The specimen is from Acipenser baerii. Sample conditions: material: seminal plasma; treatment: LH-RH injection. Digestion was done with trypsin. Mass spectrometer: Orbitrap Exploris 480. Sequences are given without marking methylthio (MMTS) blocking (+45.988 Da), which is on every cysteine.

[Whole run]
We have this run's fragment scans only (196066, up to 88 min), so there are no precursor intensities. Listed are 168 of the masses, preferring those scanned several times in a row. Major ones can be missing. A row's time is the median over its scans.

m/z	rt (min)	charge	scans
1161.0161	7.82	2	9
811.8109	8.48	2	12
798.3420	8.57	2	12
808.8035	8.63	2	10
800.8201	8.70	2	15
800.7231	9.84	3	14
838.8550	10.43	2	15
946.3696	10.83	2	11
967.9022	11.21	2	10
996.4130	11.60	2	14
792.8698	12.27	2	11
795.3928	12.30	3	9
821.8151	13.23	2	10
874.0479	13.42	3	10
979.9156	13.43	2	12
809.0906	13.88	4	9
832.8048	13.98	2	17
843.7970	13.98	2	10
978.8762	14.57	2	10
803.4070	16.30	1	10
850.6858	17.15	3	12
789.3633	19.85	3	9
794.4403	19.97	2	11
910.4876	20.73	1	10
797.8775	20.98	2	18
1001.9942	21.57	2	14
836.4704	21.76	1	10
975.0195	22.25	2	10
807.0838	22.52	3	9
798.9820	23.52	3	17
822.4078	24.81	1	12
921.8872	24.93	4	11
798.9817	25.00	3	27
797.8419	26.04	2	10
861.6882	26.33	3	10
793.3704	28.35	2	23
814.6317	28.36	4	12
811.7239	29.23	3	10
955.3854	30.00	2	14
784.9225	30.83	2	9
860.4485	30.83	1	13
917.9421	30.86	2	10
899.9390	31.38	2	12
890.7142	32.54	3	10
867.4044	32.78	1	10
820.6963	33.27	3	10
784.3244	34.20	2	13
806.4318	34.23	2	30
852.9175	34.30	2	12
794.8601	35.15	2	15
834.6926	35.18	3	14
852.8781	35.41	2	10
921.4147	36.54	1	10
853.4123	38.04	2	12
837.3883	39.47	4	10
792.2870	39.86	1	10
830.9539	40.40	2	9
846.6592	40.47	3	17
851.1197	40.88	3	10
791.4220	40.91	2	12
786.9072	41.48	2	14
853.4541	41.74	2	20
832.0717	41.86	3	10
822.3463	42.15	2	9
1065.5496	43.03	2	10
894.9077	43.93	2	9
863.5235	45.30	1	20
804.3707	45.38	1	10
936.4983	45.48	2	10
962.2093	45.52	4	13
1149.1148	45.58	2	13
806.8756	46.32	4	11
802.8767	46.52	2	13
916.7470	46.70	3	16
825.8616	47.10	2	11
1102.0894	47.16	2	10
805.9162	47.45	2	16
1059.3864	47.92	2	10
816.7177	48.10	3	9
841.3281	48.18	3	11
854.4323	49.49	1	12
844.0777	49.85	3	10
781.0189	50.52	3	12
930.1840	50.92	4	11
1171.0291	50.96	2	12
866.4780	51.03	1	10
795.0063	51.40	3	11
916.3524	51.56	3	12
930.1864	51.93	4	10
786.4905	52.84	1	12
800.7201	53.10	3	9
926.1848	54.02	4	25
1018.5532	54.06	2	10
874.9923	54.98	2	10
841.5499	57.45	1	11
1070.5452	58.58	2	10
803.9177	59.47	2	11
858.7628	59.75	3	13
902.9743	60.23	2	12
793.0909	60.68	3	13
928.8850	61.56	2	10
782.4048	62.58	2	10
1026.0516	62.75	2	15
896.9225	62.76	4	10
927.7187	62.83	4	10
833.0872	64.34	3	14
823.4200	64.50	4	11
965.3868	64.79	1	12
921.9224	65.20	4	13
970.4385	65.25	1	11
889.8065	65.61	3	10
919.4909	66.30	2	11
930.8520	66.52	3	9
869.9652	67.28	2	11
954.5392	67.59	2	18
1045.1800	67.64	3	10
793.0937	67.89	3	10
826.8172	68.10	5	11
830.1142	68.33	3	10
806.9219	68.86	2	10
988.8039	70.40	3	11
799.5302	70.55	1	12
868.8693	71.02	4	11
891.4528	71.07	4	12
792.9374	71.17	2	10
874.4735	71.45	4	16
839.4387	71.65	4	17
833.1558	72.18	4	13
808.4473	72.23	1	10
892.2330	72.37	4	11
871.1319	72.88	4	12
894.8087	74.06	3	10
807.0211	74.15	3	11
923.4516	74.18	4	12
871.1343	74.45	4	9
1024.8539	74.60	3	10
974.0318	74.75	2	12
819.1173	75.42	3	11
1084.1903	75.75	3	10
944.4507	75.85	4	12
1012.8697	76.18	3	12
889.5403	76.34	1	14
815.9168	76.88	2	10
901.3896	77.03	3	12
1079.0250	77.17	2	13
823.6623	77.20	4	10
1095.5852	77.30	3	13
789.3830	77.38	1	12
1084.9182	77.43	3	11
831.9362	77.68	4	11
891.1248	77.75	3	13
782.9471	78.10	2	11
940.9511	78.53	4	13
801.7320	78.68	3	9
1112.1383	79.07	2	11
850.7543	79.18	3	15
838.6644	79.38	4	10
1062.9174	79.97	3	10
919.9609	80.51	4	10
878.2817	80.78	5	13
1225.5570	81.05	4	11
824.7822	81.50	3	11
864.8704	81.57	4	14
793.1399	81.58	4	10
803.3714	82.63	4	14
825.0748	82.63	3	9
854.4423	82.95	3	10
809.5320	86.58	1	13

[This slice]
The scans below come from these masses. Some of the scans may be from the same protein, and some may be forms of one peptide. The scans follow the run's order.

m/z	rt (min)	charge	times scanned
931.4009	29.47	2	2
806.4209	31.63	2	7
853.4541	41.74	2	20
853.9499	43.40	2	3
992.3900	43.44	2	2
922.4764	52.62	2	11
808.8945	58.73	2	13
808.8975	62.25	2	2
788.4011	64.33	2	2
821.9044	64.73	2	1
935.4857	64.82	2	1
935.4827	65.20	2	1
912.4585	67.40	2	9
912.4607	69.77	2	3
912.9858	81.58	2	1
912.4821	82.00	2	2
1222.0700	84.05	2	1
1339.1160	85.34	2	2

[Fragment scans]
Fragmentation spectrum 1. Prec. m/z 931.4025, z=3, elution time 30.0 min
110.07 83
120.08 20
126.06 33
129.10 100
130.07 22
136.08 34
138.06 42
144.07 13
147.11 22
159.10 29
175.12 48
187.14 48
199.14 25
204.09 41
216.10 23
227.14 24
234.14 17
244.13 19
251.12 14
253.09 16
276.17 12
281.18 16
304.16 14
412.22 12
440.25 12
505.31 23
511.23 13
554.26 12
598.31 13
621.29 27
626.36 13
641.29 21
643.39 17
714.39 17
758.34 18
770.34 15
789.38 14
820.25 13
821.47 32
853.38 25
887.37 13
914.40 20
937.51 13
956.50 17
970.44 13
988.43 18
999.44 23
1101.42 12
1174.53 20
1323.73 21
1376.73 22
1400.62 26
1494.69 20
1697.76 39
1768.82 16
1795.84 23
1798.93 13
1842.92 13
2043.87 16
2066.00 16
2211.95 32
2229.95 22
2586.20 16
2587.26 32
Fragment annotation:
mz,ion
110.07,H immonium
136.08,Y immonium
147.11,y1
234.14,y2
621.29,y6
758.34,y7
887.37,y8
988.43,y9
1400.62,y12
Call: YKHDSIWSHSCPEWTEHSQGDSK with an M+2 precursor - 90%
Source protein: Sex hormone-binding globulin (EOD39_19403, A0A444UYB6, Acipenser ruthenus)

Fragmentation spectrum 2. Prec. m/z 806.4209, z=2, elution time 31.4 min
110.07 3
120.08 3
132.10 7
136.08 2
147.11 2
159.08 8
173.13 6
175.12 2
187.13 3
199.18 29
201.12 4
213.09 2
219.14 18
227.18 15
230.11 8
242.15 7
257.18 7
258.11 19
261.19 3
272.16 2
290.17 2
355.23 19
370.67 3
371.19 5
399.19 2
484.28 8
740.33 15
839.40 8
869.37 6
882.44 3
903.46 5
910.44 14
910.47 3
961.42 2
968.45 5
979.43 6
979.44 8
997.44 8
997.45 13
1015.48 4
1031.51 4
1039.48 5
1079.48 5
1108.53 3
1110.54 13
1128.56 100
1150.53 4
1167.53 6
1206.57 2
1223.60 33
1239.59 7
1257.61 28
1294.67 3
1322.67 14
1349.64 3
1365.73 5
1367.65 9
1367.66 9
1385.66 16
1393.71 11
Fragment annotation:
mz,ion
132.10,y1
199.18,a2
219.14,y2
227.18,b2
230.11,internal QE-CO
242.15,internal LQ
258.11,internal QE
272.16,y3-H2O
290.17,y3
355.23,b3
371.19,internal LQE
484.28,b4
740.33,internal PQNRED
1031.51,y9
1128.56,y10
1206.57,b10-NH3
1223.60,b10
1239.59,y11-H2O
1257.61,y11
1294.67,a11
1322.67,b11
1367.66,y12-H2O
1385.66,y12
1393.71,b12
Call: LLQEPQNREDVASI - 99%
Source protein: Sex hormone-binding globulin (EOD39_19403, A0A444UYB6, Acipenser ruthenus)

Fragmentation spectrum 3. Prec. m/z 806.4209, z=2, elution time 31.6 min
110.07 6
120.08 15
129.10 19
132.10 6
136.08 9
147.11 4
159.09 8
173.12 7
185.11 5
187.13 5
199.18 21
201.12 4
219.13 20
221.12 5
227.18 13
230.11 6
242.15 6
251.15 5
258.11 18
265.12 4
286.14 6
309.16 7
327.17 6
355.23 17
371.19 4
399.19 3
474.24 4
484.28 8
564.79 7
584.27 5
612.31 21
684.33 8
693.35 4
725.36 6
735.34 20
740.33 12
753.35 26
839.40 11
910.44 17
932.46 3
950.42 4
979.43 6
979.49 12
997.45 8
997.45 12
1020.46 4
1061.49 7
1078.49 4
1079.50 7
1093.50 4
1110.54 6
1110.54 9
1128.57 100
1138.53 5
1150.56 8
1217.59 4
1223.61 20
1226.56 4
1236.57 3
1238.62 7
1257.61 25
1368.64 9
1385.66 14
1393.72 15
Same precursor as scan 2 and at about the same time. The peaks in common include that scan's b4, b10, b12, y1, y2, y10, y11 and y12.
Fragment annotation:
mz,ion
132.10,y1
199.18,a2
201.12,y2-H2O
219.13,y2
227.18,b2
230.11,internal QE-CO
242.15,internal LQ
258.11,internal QE
286.14,internal DVA
355.23,b3
371.19,internal LQE
484.28,b4
564.79,y10^2
612.31,b10^2
684.33,y12-H2O^2
740.33,internal PQNRED
1110.54,y10-H2O
1128.57,y10
1223.61,b10
1257.61,y11
1368.64,y12-NH3
1385.66,y12
1393.72,b12
Call: LLQEPQNREDVASI - 90%
Source protein: Sex hormone-binding globulin (EOD39_19403, A0A444UYB6, Acipenser ruthenus)

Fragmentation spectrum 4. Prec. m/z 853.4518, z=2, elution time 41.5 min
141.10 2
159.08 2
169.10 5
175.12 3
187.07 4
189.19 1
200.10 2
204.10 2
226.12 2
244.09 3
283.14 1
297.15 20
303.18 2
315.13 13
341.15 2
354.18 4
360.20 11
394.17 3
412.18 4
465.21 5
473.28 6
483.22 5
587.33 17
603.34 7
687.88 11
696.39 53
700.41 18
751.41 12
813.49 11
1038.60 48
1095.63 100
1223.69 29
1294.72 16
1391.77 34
Fragment annotation:
mz,ion
141.10,internal PA-CO
159.08,a2
169.10,internal PA
175.12,y1
200.10,internal AQ
226.12,internal QP
244.09,internal DQ
283.14,internal QGP
297.15,internal QPA
303.18,y2
315.13,b3
341.15,internal DQP
354.18,internal PAQG
360.20,y3
394.17,b4-H2O
412.18,b4
465.21,b5-H2O
473.28,y4
483.22,b5
587.33,y5
687.88,y13-NH3^2
696.39,y13^2
700.41,y6
813.49,y7
1038.60,y9
1095.63,y10
1223.69,y11
1294.72,y12
1391.77,y13
Call: ADQPAQGPQLLNLGQR - 99%
Source protein: Sex hormone-binding globulin (EOD39_19403, A0A444UYB6, Acipenser ruthenus)

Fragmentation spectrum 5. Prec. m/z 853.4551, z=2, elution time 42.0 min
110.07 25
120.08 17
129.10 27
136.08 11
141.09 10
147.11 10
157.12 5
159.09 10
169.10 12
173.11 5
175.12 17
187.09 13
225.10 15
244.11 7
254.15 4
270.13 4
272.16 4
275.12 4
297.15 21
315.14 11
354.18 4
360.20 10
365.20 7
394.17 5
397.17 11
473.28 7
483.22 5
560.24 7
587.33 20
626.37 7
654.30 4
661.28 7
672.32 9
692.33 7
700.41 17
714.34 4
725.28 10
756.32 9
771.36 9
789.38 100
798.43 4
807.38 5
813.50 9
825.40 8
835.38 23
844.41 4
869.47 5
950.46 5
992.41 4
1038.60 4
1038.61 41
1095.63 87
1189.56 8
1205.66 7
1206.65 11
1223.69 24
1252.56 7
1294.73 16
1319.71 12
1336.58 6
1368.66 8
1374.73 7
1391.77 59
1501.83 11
Same precursor as scan 4. The peaks in common include that scan's y5, y6, y7, y9, y10, y11, y12 and y13.
Fragment annotation:
mz,ion
175.12,y1
315.14,b3
354.18,internal PAQG
360.20,y3
394.17,b4-H2O
473.28,y4
483.22,b5
587.33,y5
700.41,y6
813.50,y7
1038.61,y9
1095.63,y10
1206.65,y11-NH3
1223.69,y11
1294.73,y12
1374.73,y13-NH3
1391.77,y13
Call: ADQPAQGPQLLNLGQR - 99%
Source protein: Sex hormone-binding globulin (EOD39_19403, A0A444UYB6, Acipenser ruthenus)

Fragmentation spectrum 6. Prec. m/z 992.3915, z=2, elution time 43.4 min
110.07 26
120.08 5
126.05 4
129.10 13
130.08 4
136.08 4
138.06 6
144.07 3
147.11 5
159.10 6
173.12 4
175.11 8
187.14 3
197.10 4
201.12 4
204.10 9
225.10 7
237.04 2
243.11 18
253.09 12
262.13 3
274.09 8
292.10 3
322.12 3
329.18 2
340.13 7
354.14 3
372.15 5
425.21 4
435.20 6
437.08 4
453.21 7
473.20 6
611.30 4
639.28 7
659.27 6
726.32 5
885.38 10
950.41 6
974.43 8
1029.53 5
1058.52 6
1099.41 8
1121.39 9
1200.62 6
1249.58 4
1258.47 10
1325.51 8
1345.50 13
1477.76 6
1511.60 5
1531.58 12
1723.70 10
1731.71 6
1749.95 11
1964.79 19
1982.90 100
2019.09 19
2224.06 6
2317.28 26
Fragment annotation:
mz,ion
110.07,H immonium
225.10,a2
243.11,y2
253.09,b2
322.12,b3-H2O
340.13,b3
354.14,y3-H2O
372.15,y3
425.21,a4
435.20,b4-H2O
453.21,b4
473.20,y4
639.28,b5
659.27,y5
726.32,b6
885.38,y7
950.41,b8
1099.41,b9
1121.39,y9
1258.47,y10
1325.51,b11
1345.50,y11
1511.60,b12
1531.58,y12
1723.70,b14-H2O
1731.71,y14
Call: HDSIWSHSCPEWTEHS - 99%
Source protein: Sex hormone-binding globulin (EOD39_19403, A0A444UYB6, Acipenser ruthenus)

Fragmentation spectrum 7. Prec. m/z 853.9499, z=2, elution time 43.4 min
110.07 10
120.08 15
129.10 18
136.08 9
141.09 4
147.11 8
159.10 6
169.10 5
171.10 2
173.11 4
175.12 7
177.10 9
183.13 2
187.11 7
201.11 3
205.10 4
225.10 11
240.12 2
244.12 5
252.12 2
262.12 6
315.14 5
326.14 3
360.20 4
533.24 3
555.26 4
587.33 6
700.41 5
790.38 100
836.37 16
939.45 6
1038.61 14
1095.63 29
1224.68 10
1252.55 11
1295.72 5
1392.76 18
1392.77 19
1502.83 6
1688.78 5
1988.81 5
Relative to scan 5, the neutral mass is about 0.99 Da heavier. The peaks in common include scan 5's y1, y3, y5, y6, y9 and y10. Moved by the same mass: scan 5's y11 to 1224.68, y12 to 1295.72, y13 to 1392.76.
Fragment annotation:
mz,ion
175.12,y1
360.20,y3
587.33,y5
700.41,y6
1038.61,y9
1095.63,y10
1224.68,y11
1295.72,y12
1392.76,y13
Call: ADQPAQ[Deamidated]GPQLLNLGQR - 99%
Source protein: Sex hormone-binding globulin (EOD39_19403, A0A444UYB6, Acipenser ruthenus)

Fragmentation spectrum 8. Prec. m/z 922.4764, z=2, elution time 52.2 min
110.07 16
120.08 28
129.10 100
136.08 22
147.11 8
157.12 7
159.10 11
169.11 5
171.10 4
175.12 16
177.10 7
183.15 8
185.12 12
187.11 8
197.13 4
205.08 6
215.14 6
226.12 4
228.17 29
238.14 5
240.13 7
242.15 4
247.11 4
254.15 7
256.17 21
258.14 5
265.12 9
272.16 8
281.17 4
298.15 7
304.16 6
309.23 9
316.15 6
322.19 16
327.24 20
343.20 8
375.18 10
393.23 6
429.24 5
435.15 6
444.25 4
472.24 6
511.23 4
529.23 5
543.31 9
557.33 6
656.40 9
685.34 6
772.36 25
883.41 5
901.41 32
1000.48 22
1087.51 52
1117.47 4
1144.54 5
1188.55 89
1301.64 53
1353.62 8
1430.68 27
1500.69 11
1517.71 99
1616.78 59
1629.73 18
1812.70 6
Fragment annotation:
mz,ion
120.08,F immonium
175.12,y1
187.11,internal VS
228.17,b2
309.23,b3-H2O
316.15,internal VSE
322.19,y2
327.24,b3
429.24,internal VSEL
543.31,b5
656.40,b6
772.36,y6
901.41,y7
1000.48,y8
1087.51,y9
1188.55,y10
1301.64,y11
1430.68,y12
1500.69,y13-NH3
1517.71,y13
1616.78,y14
Call: VKVSELTSVESSFEFR - 99%
Source protein: Sex hormone-binding globulin (EOD39_19403, A0A444UYB6, Acipenser ruthenus)

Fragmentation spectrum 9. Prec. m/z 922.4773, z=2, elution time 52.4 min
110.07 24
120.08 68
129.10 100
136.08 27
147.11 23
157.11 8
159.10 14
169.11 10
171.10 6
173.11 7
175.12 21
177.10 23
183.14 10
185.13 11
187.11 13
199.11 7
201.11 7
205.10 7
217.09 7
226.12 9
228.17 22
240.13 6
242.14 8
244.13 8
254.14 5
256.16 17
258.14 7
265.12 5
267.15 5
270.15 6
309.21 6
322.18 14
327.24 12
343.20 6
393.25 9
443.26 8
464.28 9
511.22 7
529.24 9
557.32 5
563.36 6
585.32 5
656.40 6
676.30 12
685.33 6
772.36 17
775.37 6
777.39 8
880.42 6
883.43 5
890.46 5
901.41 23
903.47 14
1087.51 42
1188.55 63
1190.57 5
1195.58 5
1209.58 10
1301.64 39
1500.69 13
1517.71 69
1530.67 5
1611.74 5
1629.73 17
Same precursor as scan 8 and at about the same time. Recurring here: scan 8's b6, y1, y6, y7, y9, y10, y11 and y13.
Fragment annotation:
mz,ion
120.08,F immonium
175.12,y1
187.11,internal VS
327.24,b3
511.22,internal SFEF
656.40,b6
685.33,y5
772.36,y6
901.41,y7
1087.51,y9
1188.55,y10
1301.64,y11
1500.69,y13-NH3
1517.71,y13
Call: VKVSELTSVESSFEFR - 98%
Source protein: Sex hormone-binding globulin (EOD39_19403, A0A444UYB6, Acipenser ruthenus)

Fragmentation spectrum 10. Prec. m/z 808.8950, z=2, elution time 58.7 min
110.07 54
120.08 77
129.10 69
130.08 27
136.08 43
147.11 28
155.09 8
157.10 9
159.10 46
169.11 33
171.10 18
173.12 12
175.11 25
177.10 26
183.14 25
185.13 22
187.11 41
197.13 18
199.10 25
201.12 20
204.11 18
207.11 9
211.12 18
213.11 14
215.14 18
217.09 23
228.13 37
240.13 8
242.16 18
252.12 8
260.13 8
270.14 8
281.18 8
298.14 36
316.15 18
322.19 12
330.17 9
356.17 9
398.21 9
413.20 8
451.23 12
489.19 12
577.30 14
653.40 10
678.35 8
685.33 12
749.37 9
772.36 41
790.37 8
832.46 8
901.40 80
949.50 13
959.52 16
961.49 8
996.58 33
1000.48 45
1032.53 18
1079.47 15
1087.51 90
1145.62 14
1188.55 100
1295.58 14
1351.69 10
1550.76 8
Against scan 8, the neutral mass is about 227.16 Da lighter. Shared peaks include that scan's y2, y6, y7, y8, y9 and y10. Shifted by that mass: that scan's b5 to 316.15 (b3 here).
Fragment annotation:
mz,ion
120.08,F immonium
187.11,b2
298.14,b3-H2O
316.15,b3
322.19,y2
451.23,y3
685.33,y5
772.36,y6
901.40,y7
1000.48,y8
1087.51,y9
1188.55,y10
Call: VSELTSVESSFEFR - 99%
Source protein: Sex hormone-binding globulin (EOD39_19403, A0A444UYB6, Acipenser ruthenus)

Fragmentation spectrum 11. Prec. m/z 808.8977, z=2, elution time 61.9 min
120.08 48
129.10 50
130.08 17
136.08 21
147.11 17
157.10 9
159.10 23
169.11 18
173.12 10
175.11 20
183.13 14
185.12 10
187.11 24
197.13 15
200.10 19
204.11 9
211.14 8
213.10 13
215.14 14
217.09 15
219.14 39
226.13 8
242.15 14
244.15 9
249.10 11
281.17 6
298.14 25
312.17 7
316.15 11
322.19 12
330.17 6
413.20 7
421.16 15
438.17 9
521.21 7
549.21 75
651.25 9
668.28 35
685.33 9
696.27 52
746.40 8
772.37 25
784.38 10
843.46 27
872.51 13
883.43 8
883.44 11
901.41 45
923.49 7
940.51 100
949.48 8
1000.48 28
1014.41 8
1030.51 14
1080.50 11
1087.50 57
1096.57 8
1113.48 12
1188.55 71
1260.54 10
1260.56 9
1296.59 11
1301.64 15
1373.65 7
The same precursor as scan 10, but 3 min later. The peaks in common include that scan's b3, y2, y5, y6, y7, y8, y9 and y10.
Fragment annotation:
mz,ion
120.08,F immonium
187.11,b2
298.14,b3-H2O
316.15,b3
322.19,y2
330.17,internal SEL
685.33,y5
772.37,y6
901.41,y7
1000.48,y8
1087.50,y9
1188.55,y10
1301.64,y11
Call: VSELTSVESSFEFR - 99%
Source protein: Sex hormone-binding globulin (EOD39_19403, A0A444UYB6, Acipenser ruthenus)

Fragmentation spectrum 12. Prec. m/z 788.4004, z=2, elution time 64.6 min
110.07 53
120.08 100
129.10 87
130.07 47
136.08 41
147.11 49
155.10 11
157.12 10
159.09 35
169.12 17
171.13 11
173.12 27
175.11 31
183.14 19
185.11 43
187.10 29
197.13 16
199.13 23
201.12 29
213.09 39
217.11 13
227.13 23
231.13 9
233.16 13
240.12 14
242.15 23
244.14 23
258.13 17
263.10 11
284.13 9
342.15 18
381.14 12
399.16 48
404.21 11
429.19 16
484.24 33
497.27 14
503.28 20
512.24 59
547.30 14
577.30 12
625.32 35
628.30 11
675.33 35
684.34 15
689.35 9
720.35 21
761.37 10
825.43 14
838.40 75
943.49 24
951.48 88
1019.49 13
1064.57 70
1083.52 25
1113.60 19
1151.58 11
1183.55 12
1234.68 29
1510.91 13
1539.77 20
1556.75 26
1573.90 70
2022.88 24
Fragment annotation:
mz,ion
136.08,Y immonium
147.11,y1
284.13,internal PEG
381.14,b4-H2O
399.16,b4
404.21,y3
484.24,a5
503.28,y4
512.24,b5
625.32,b6
675.33,y6
838.40,y7
951.48,y8
1064.57,y9
1234.68,y11
Call: DPEGLIIYGDVQEK - 99%
Source protein: Sex hormone-binding globulin (EOD39_19403, A0A444UYB6, Acipenser ruthenus)

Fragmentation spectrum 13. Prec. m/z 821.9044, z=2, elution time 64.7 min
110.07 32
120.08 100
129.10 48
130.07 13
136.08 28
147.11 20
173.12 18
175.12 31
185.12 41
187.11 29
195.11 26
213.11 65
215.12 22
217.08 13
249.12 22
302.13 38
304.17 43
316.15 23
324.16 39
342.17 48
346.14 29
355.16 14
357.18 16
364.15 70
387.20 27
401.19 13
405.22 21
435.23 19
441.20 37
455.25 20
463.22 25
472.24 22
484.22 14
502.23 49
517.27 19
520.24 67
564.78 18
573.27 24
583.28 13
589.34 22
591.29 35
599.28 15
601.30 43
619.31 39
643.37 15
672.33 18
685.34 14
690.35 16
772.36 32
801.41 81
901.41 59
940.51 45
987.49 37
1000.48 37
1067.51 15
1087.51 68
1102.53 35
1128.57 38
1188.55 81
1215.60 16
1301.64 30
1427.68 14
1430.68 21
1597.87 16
Compared with scan 11, the neutral mass is about 26.01 Da heavier. Recurring here: that scan's y5, y6, y7, y8, y9, y10 and y11. Shifted by that mass: scan 11's b3 to 342.17.
Fragment annotation:
mz,ion
120.08,F immonium
195.11,b2-H2O
316.15,internal SVE
324.16,b3-H2O
342.17,b3
346.14,internal SFE-H2O
364.15,internal SFE
455.25,b4
685.34,y5
772.36,y6
901.41,y7
1000.48,y8
1087.51,y9
1188.55,y10
1301.64,y11
1430.68,y12
Call: [Delta:H(2)C(2)]-VSELTSVESSFEFR - 85%
Source protein: Sex hormone-binding globulin (EOD39_19403, A0A444UYB6, Acipenser ruthenus)

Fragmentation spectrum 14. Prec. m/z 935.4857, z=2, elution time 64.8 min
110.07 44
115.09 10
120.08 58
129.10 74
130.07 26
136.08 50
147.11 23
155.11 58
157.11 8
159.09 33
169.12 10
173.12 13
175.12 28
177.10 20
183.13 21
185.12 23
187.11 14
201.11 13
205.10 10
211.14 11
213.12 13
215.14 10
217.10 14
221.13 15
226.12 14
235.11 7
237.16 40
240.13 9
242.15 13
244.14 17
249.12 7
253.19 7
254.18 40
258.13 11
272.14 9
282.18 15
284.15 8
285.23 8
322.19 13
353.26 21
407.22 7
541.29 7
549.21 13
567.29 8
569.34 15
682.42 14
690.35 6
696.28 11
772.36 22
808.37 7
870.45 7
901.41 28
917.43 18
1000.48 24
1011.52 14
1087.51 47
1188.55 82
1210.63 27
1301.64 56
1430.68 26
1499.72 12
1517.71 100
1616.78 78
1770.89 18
Relative to scan 9, this peptide measures about 26.02 Da heavier. Shared peaks include that scan's y1, y6, y7, y9, y10, y11 and y13. Shifted by that mass: that scan's b3 to 353.26, b6 to 682.42.
Fragment annotation:
mz,ion
120.08,F immonium
175.12,y1
215.14,internal LT
235.11,internal SF
237.16,b2-NH3
254.18,b2
322.19,y2
353.26,b3
541.29,b10-NH3^2
682.42,b6
772.36,y6
901.41,y7
1000.48,y8
1087.51,y9
1188.55,y10
1301.64,y11
1430.68,y12
1499.72,y13-H2O
1517.71,y13
1616.78,y14
Call: [Delta:H(2)C(2)]-VKVSELTSVESSFEFR - 80%
Source protein: Sex hormone-binding globulin (EOD39_19403, A0A444UYB6, Acipenser ruthenus), if the peptide is right

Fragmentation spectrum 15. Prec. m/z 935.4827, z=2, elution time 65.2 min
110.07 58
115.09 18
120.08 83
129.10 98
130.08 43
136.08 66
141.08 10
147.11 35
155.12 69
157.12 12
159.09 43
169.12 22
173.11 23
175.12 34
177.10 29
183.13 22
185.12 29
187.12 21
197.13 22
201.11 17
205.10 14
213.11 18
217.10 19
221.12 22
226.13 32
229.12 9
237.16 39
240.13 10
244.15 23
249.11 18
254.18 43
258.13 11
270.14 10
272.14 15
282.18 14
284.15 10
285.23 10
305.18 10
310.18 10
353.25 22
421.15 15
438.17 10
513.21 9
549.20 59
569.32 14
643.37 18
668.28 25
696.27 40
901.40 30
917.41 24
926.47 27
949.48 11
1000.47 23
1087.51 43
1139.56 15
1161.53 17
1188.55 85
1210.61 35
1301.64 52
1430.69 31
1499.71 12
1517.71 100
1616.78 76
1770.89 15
Compared with scan 9, the neutral mass is about 26.01 Da heavier. Recurring here: that scan's y7, y9, y10, y11 and y13. Shifted by that mass: that scan's b3 to 353.25.
Fragment annotation:
mz,ion
120.08,F immonium
237.16,b2-NH3
254.18,b2
353.25,b3
569.32,b5
901.40,y7
926.47,precursor-H2O^2
1000.47,y8
1087.51,y9
1188.55,y10
1301.64,y11
1430.69,y12
1499.71,y13-H2O
1517.71,y13
1616.78,y14
Call: [Delta:H(2)C(2)]-VKVSELTSVESSFEFR - 75%
Source protein: Sex hormone-binding globulin (EOD39_19403, A0A444UYB6, Acipenser ruthenus), if the peptide is right

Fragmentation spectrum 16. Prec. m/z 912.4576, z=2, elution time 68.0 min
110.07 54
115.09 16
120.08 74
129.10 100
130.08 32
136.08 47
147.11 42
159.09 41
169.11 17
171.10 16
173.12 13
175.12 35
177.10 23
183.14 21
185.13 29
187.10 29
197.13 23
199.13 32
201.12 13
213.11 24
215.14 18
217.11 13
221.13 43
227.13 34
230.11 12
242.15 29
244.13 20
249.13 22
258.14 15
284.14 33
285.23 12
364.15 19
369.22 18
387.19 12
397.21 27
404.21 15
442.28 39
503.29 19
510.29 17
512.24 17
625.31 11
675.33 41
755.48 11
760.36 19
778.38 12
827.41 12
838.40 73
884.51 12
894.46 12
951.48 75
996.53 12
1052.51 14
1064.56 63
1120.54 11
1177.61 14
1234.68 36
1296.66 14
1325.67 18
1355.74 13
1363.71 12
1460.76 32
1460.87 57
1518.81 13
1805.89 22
Against scan 12, this peptide measures about 248.11 Da heavier. The peaks in common include scan 12's y1, y3, y4, y6, y7, y8, y9 and y11. Shifted by that mass: that scan's b5 to 760.36 (b7 here).
Fragment annotation:
mz,ion
120.08,F immonium
136.08,Y immonium
147.11,y1
221.13,a2
249.13,b2
364.15,b3
387.19,y3-NH3
397.21,internal PEGL
404.21,y3
503.29,y4
510.29,internal PEGLI
675.33,y6
760.36,b7
838.40,y7
951.48,y8
1064.56,y9
1234.68,y11
1363.71,y12
1460.76,y13
Call: TFDPEGLIIYGDVQEK - 99%
Source protein: Sex hormone-binding globulin (EOD39_19403, A0A444UYB6, Acipenser ruthenus)

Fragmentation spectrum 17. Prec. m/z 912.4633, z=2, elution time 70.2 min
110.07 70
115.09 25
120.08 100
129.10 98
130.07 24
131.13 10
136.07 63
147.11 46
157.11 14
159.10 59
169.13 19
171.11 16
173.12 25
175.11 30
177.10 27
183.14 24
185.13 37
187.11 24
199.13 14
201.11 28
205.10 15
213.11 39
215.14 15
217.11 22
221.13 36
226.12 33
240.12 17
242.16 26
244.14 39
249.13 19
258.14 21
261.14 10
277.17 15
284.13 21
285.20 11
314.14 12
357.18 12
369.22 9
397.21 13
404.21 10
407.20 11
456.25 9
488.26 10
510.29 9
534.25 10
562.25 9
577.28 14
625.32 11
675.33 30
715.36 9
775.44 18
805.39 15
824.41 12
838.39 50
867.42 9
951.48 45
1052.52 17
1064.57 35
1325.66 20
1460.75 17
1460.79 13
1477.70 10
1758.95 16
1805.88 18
Same precursor as scan 16, but 2 min later. Shared peaks include that scan's y1, y3, y6, y7, y8, y9 and y13.
Fragment annotation:
mz,ion
120.08,F immonium
136.07,Y immonium
147.11,y1
221.13,a2
357.18,internal VQE
397.21,internal PEGL
404.21,y3
510.29,internal PEGLI
675.33,y6
838.39,y7
951.48,y8
1064.57,y9
1460.75,y13
Call: TFDPEGLIIYGDVQEK - 90%
Source protein: Sex hormone-binding globulin (EOD39_19403, A0A444UYB6, Acipenser ruthenus)

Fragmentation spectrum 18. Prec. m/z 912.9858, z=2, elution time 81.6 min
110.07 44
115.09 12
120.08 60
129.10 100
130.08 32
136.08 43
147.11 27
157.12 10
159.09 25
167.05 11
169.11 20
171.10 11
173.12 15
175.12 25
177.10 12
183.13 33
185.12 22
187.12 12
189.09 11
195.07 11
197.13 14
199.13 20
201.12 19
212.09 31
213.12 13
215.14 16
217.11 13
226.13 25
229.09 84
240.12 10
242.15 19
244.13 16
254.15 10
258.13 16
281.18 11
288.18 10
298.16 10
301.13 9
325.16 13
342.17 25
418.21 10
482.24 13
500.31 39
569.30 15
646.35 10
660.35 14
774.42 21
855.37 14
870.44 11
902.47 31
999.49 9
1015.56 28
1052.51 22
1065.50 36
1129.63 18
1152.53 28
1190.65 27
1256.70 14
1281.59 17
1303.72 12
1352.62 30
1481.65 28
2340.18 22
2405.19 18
Fragment annotation:
mz,ion
120.08,F immonium
147.11,y1
189.09,b2
660.35,y6
1190.65,y11
1303.72,y12
Call: STGQFLGQFVVLEVDGK with an M+1 precursor - 45%
Source protein: Sex hormone-binding globulin (EOD39_19403, A0A444UYB6, Acipenser ruthenus), if the peptide is right

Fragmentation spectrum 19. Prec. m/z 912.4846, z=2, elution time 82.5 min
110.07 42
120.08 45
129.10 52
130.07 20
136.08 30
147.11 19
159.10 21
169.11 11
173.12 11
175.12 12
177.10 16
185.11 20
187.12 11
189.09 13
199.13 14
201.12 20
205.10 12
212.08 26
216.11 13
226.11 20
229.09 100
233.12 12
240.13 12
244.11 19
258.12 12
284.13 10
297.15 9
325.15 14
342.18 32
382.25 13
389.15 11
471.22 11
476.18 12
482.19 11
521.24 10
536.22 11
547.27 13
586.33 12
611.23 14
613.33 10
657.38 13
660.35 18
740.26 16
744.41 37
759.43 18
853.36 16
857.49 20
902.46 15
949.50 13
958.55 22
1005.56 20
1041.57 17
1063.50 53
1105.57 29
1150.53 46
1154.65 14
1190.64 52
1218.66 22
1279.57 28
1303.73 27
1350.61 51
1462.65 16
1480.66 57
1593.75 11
Fragment annotation:
mz,ion
120.08,F immonium
147.11,y1
189.09,b2
521.24,b5
547.27,y5
660.35,y6
759.43,y7
1005.56,y9
1190.64,y11
1303.73,y12
Call: STGQFLGQFVVLEVDGK - 99%
Source protein: Sex hormone-binding globulin (EOD39_19403, A0A444UYB6, Acipenser ruthenus)

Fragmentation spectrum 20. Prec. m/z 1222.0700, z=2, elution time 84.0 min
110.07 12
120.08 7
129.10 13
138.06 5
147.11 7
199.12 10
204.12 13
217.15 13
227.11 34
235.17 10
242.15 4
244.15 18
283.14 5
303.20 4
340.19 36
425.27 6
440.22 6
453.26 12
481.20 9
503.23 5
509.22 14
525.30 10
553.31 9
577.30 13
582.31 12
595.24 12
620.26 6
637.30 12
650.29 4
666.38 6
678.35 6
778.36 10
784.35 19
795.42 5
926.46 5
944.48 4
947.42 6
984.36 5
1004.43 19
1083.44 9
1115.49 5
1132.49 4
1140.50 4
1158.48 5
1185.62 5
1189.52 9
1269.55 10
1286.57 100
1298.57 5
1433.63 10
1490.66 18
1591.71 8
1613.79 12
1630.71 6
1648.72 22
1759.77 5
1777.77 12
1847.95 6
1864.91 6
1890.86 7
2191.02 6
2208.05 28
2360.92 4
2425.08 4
Fragment annotation:
mz,ion
120.08,F immonium
147.11,y1
303.20,y3
340.19,internal PEL
503.23,internal PGQGY
509.22,y5
553.31,b6
582.31,internal PELLE
620.26,y6-NH3
650.29,internal PGQGYF
666.38,b7
784.35,y7
795.42,b8
947.42,y8
1004.43,y9
1132.49,y10
1189.52,y11
1269.55,y12-NH3
1286.57,y12
1433.63,y13
1490.66,y14
1591.71,y15
1630.71,y16-H2O
1648.72,y16
1759.77,y17-H2O
1777.77,y17
1890.86,y18
Call: GGVPELLEGTGFPGQGYFQGCVGK - 99%
Source protein: Sex hormone-binding globulin (EOD39_19403, A0A444UYB6, Acipenser ruthenus)

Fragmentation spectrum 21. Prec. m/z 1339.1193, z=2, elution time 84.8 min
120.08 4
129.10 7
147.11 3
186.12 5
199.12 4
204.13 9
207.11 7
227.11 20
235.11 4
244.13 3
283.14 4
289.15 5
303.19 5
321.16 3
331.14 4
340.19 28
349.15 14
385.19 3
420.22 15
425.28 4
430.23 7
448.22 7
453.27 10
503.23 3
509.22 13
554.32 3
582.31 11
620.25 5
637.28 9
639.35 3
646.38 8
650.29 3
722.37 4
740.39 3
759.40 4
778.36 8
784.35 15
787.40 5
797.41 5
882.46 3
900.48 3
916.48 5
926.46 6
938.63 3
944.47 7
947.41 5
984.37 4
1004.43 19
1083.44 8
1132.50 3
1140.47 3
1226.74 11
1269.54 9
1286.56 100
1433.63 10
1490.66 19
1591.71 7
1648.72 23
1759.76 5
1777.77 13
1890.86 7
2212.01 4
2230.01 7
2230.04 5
Compared with scan 20, the neutral mass is about 234.10 Da heavier. Recurring here: scan 20's y10, y12, y13, y14, y15, y16, y17 and y18. Shifted by that mass: scan 20's b6 to 787.40 (b8 here), b7 to 900.48 (b9 here).
Fragment annotation:
mz,ion
120.08,F immonium
147.11,y1
207.11,a2
235.11,b2
283.14,internal PGQ
321.16,a4
331.14,b4-H2O
340.19,internal PEL
349.15,b4
420.22,a5
448.22,b5
453.27,internal PELL
503.23,internal PGQGY
509.22,y5
582.31,internal PELLE
620.25,y6-NH3
637.28,y6
650.29,internal PGQGYF
759.40,a8
784.35,y7
787.40,b8
900.48,b9
947.41,y8
1004.43,y9
1132.50,y10
1269.54,y12-NH3
1286.56,y12
1433.63,y13
1490.66,y14
1591.71,y15
1648.72,y16
1759.76,y17-H2O
1777.77,y17
1890.86,y18
2212.01,y21-H2O
2230.04,y21
Call: SFGGVPELLEGTGFPGQGYFQGCVGK - 99%
Source protein: Sex hormone-binding globulin (EOD39_19403, A0A444UYB6, Acipenser ruthenus)

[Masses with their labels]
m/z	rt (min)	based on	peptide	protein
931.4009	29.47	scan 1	YKHDSIWSHSCPEWTEHSQGDSK with an M+2 precursor	Sex hormone-binding globulin (A0A444UYB6)
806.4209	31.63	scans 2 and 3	LLQEPQNREDVASI	Sex hormone-binding globulin (A0A444UYB6)
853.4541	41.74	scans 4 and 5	ADQPAQGPQLLNLGQR	Sex hormone-binding globulin (A0A444UYB6)
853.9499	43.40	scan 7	ADQPAQ[Deamidated]GPQLLNLGQR	Sex hormone-binding globulin (A0A444UYB6)
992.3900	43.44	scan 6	HDSIWSHSCPEWTEHS	Sex hormone-binding globulin (A0A444UYB6)
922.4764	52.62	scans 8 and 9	VKVSELTSVESSFEFR	Sex hormone-binding globulin (A0A444UYB6)
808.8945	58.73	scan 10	VSELTSVESSFEFR	Sex hormone-binding globulin (A0A444UYB6)
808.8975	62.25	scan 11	VSELTSVESSFEFR	Sex hormone-binding globulin (A0A444UYB6)
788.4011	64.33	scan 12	DPEGLIIYGDVQEK	Sex hormone-binding globulin (A0A444UYB6)
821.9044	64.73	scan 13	[Delta:H(2)C(2)]-VSELTSVESSFEFR	Sex hormone-binding globulin (A0A444UYB6)
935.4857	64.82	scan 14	[Delta:H(2)C(2)]-VKVSELTSVESSFEFR (uncertain)	Sex hormone-binding globulin (A0A444UYB6), if the peptide is right
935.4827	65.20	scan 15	[Delta:H(2)C(2)]-VKVSELTSVESSFEFR (uncertain)	Sex hormone-binding globulin (A0A444UYB6), if the peptide is right
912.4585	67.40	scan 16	TFDPEGLIIYGDVQEK	Sex hormone-binding globulin (A0A444UYB6)
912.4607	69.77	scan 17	TFDPEGLIIYGDVQEK	Sex hormone-binding globulin (A0A444UYB6)
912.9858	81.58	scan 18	STGQFLGQFVVLEVDGK with an M+1 precursor (only a guess)	Sex hormone-binding globulin (A0A444UYB6), if the peptide is right
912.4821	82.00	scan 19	STGQFLGQFVVLEVDGK	Sex hormone-binding globulin (A0A444UYB6)
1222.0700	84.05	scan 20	GGVPELLEGTGFPGQGYFQGCVGK	Sex hormone-binding globulin (A0A444UYB6)
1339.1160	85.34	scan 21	SFGGVPELLEGTGFPGQGYFQGCVGK	Sex hormone-binding globulin (A0A444UYB6)

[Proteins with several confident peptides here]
- Scans 1, 2, 3, 4, 5, 6, 7, 8, 9, 10, 11, 12, 13, 16, 17, 19, 20 and 21: 11 peptides of Sex hormone-binding globulin (EOD39_19403, A0A444UYB6, Acipenser ruthenus). These scans cover residues 39-54, 66-97, 125-141, 245-270 and 285-321 of its 321 residues. Scans 14, 15 and 18 may belong here too.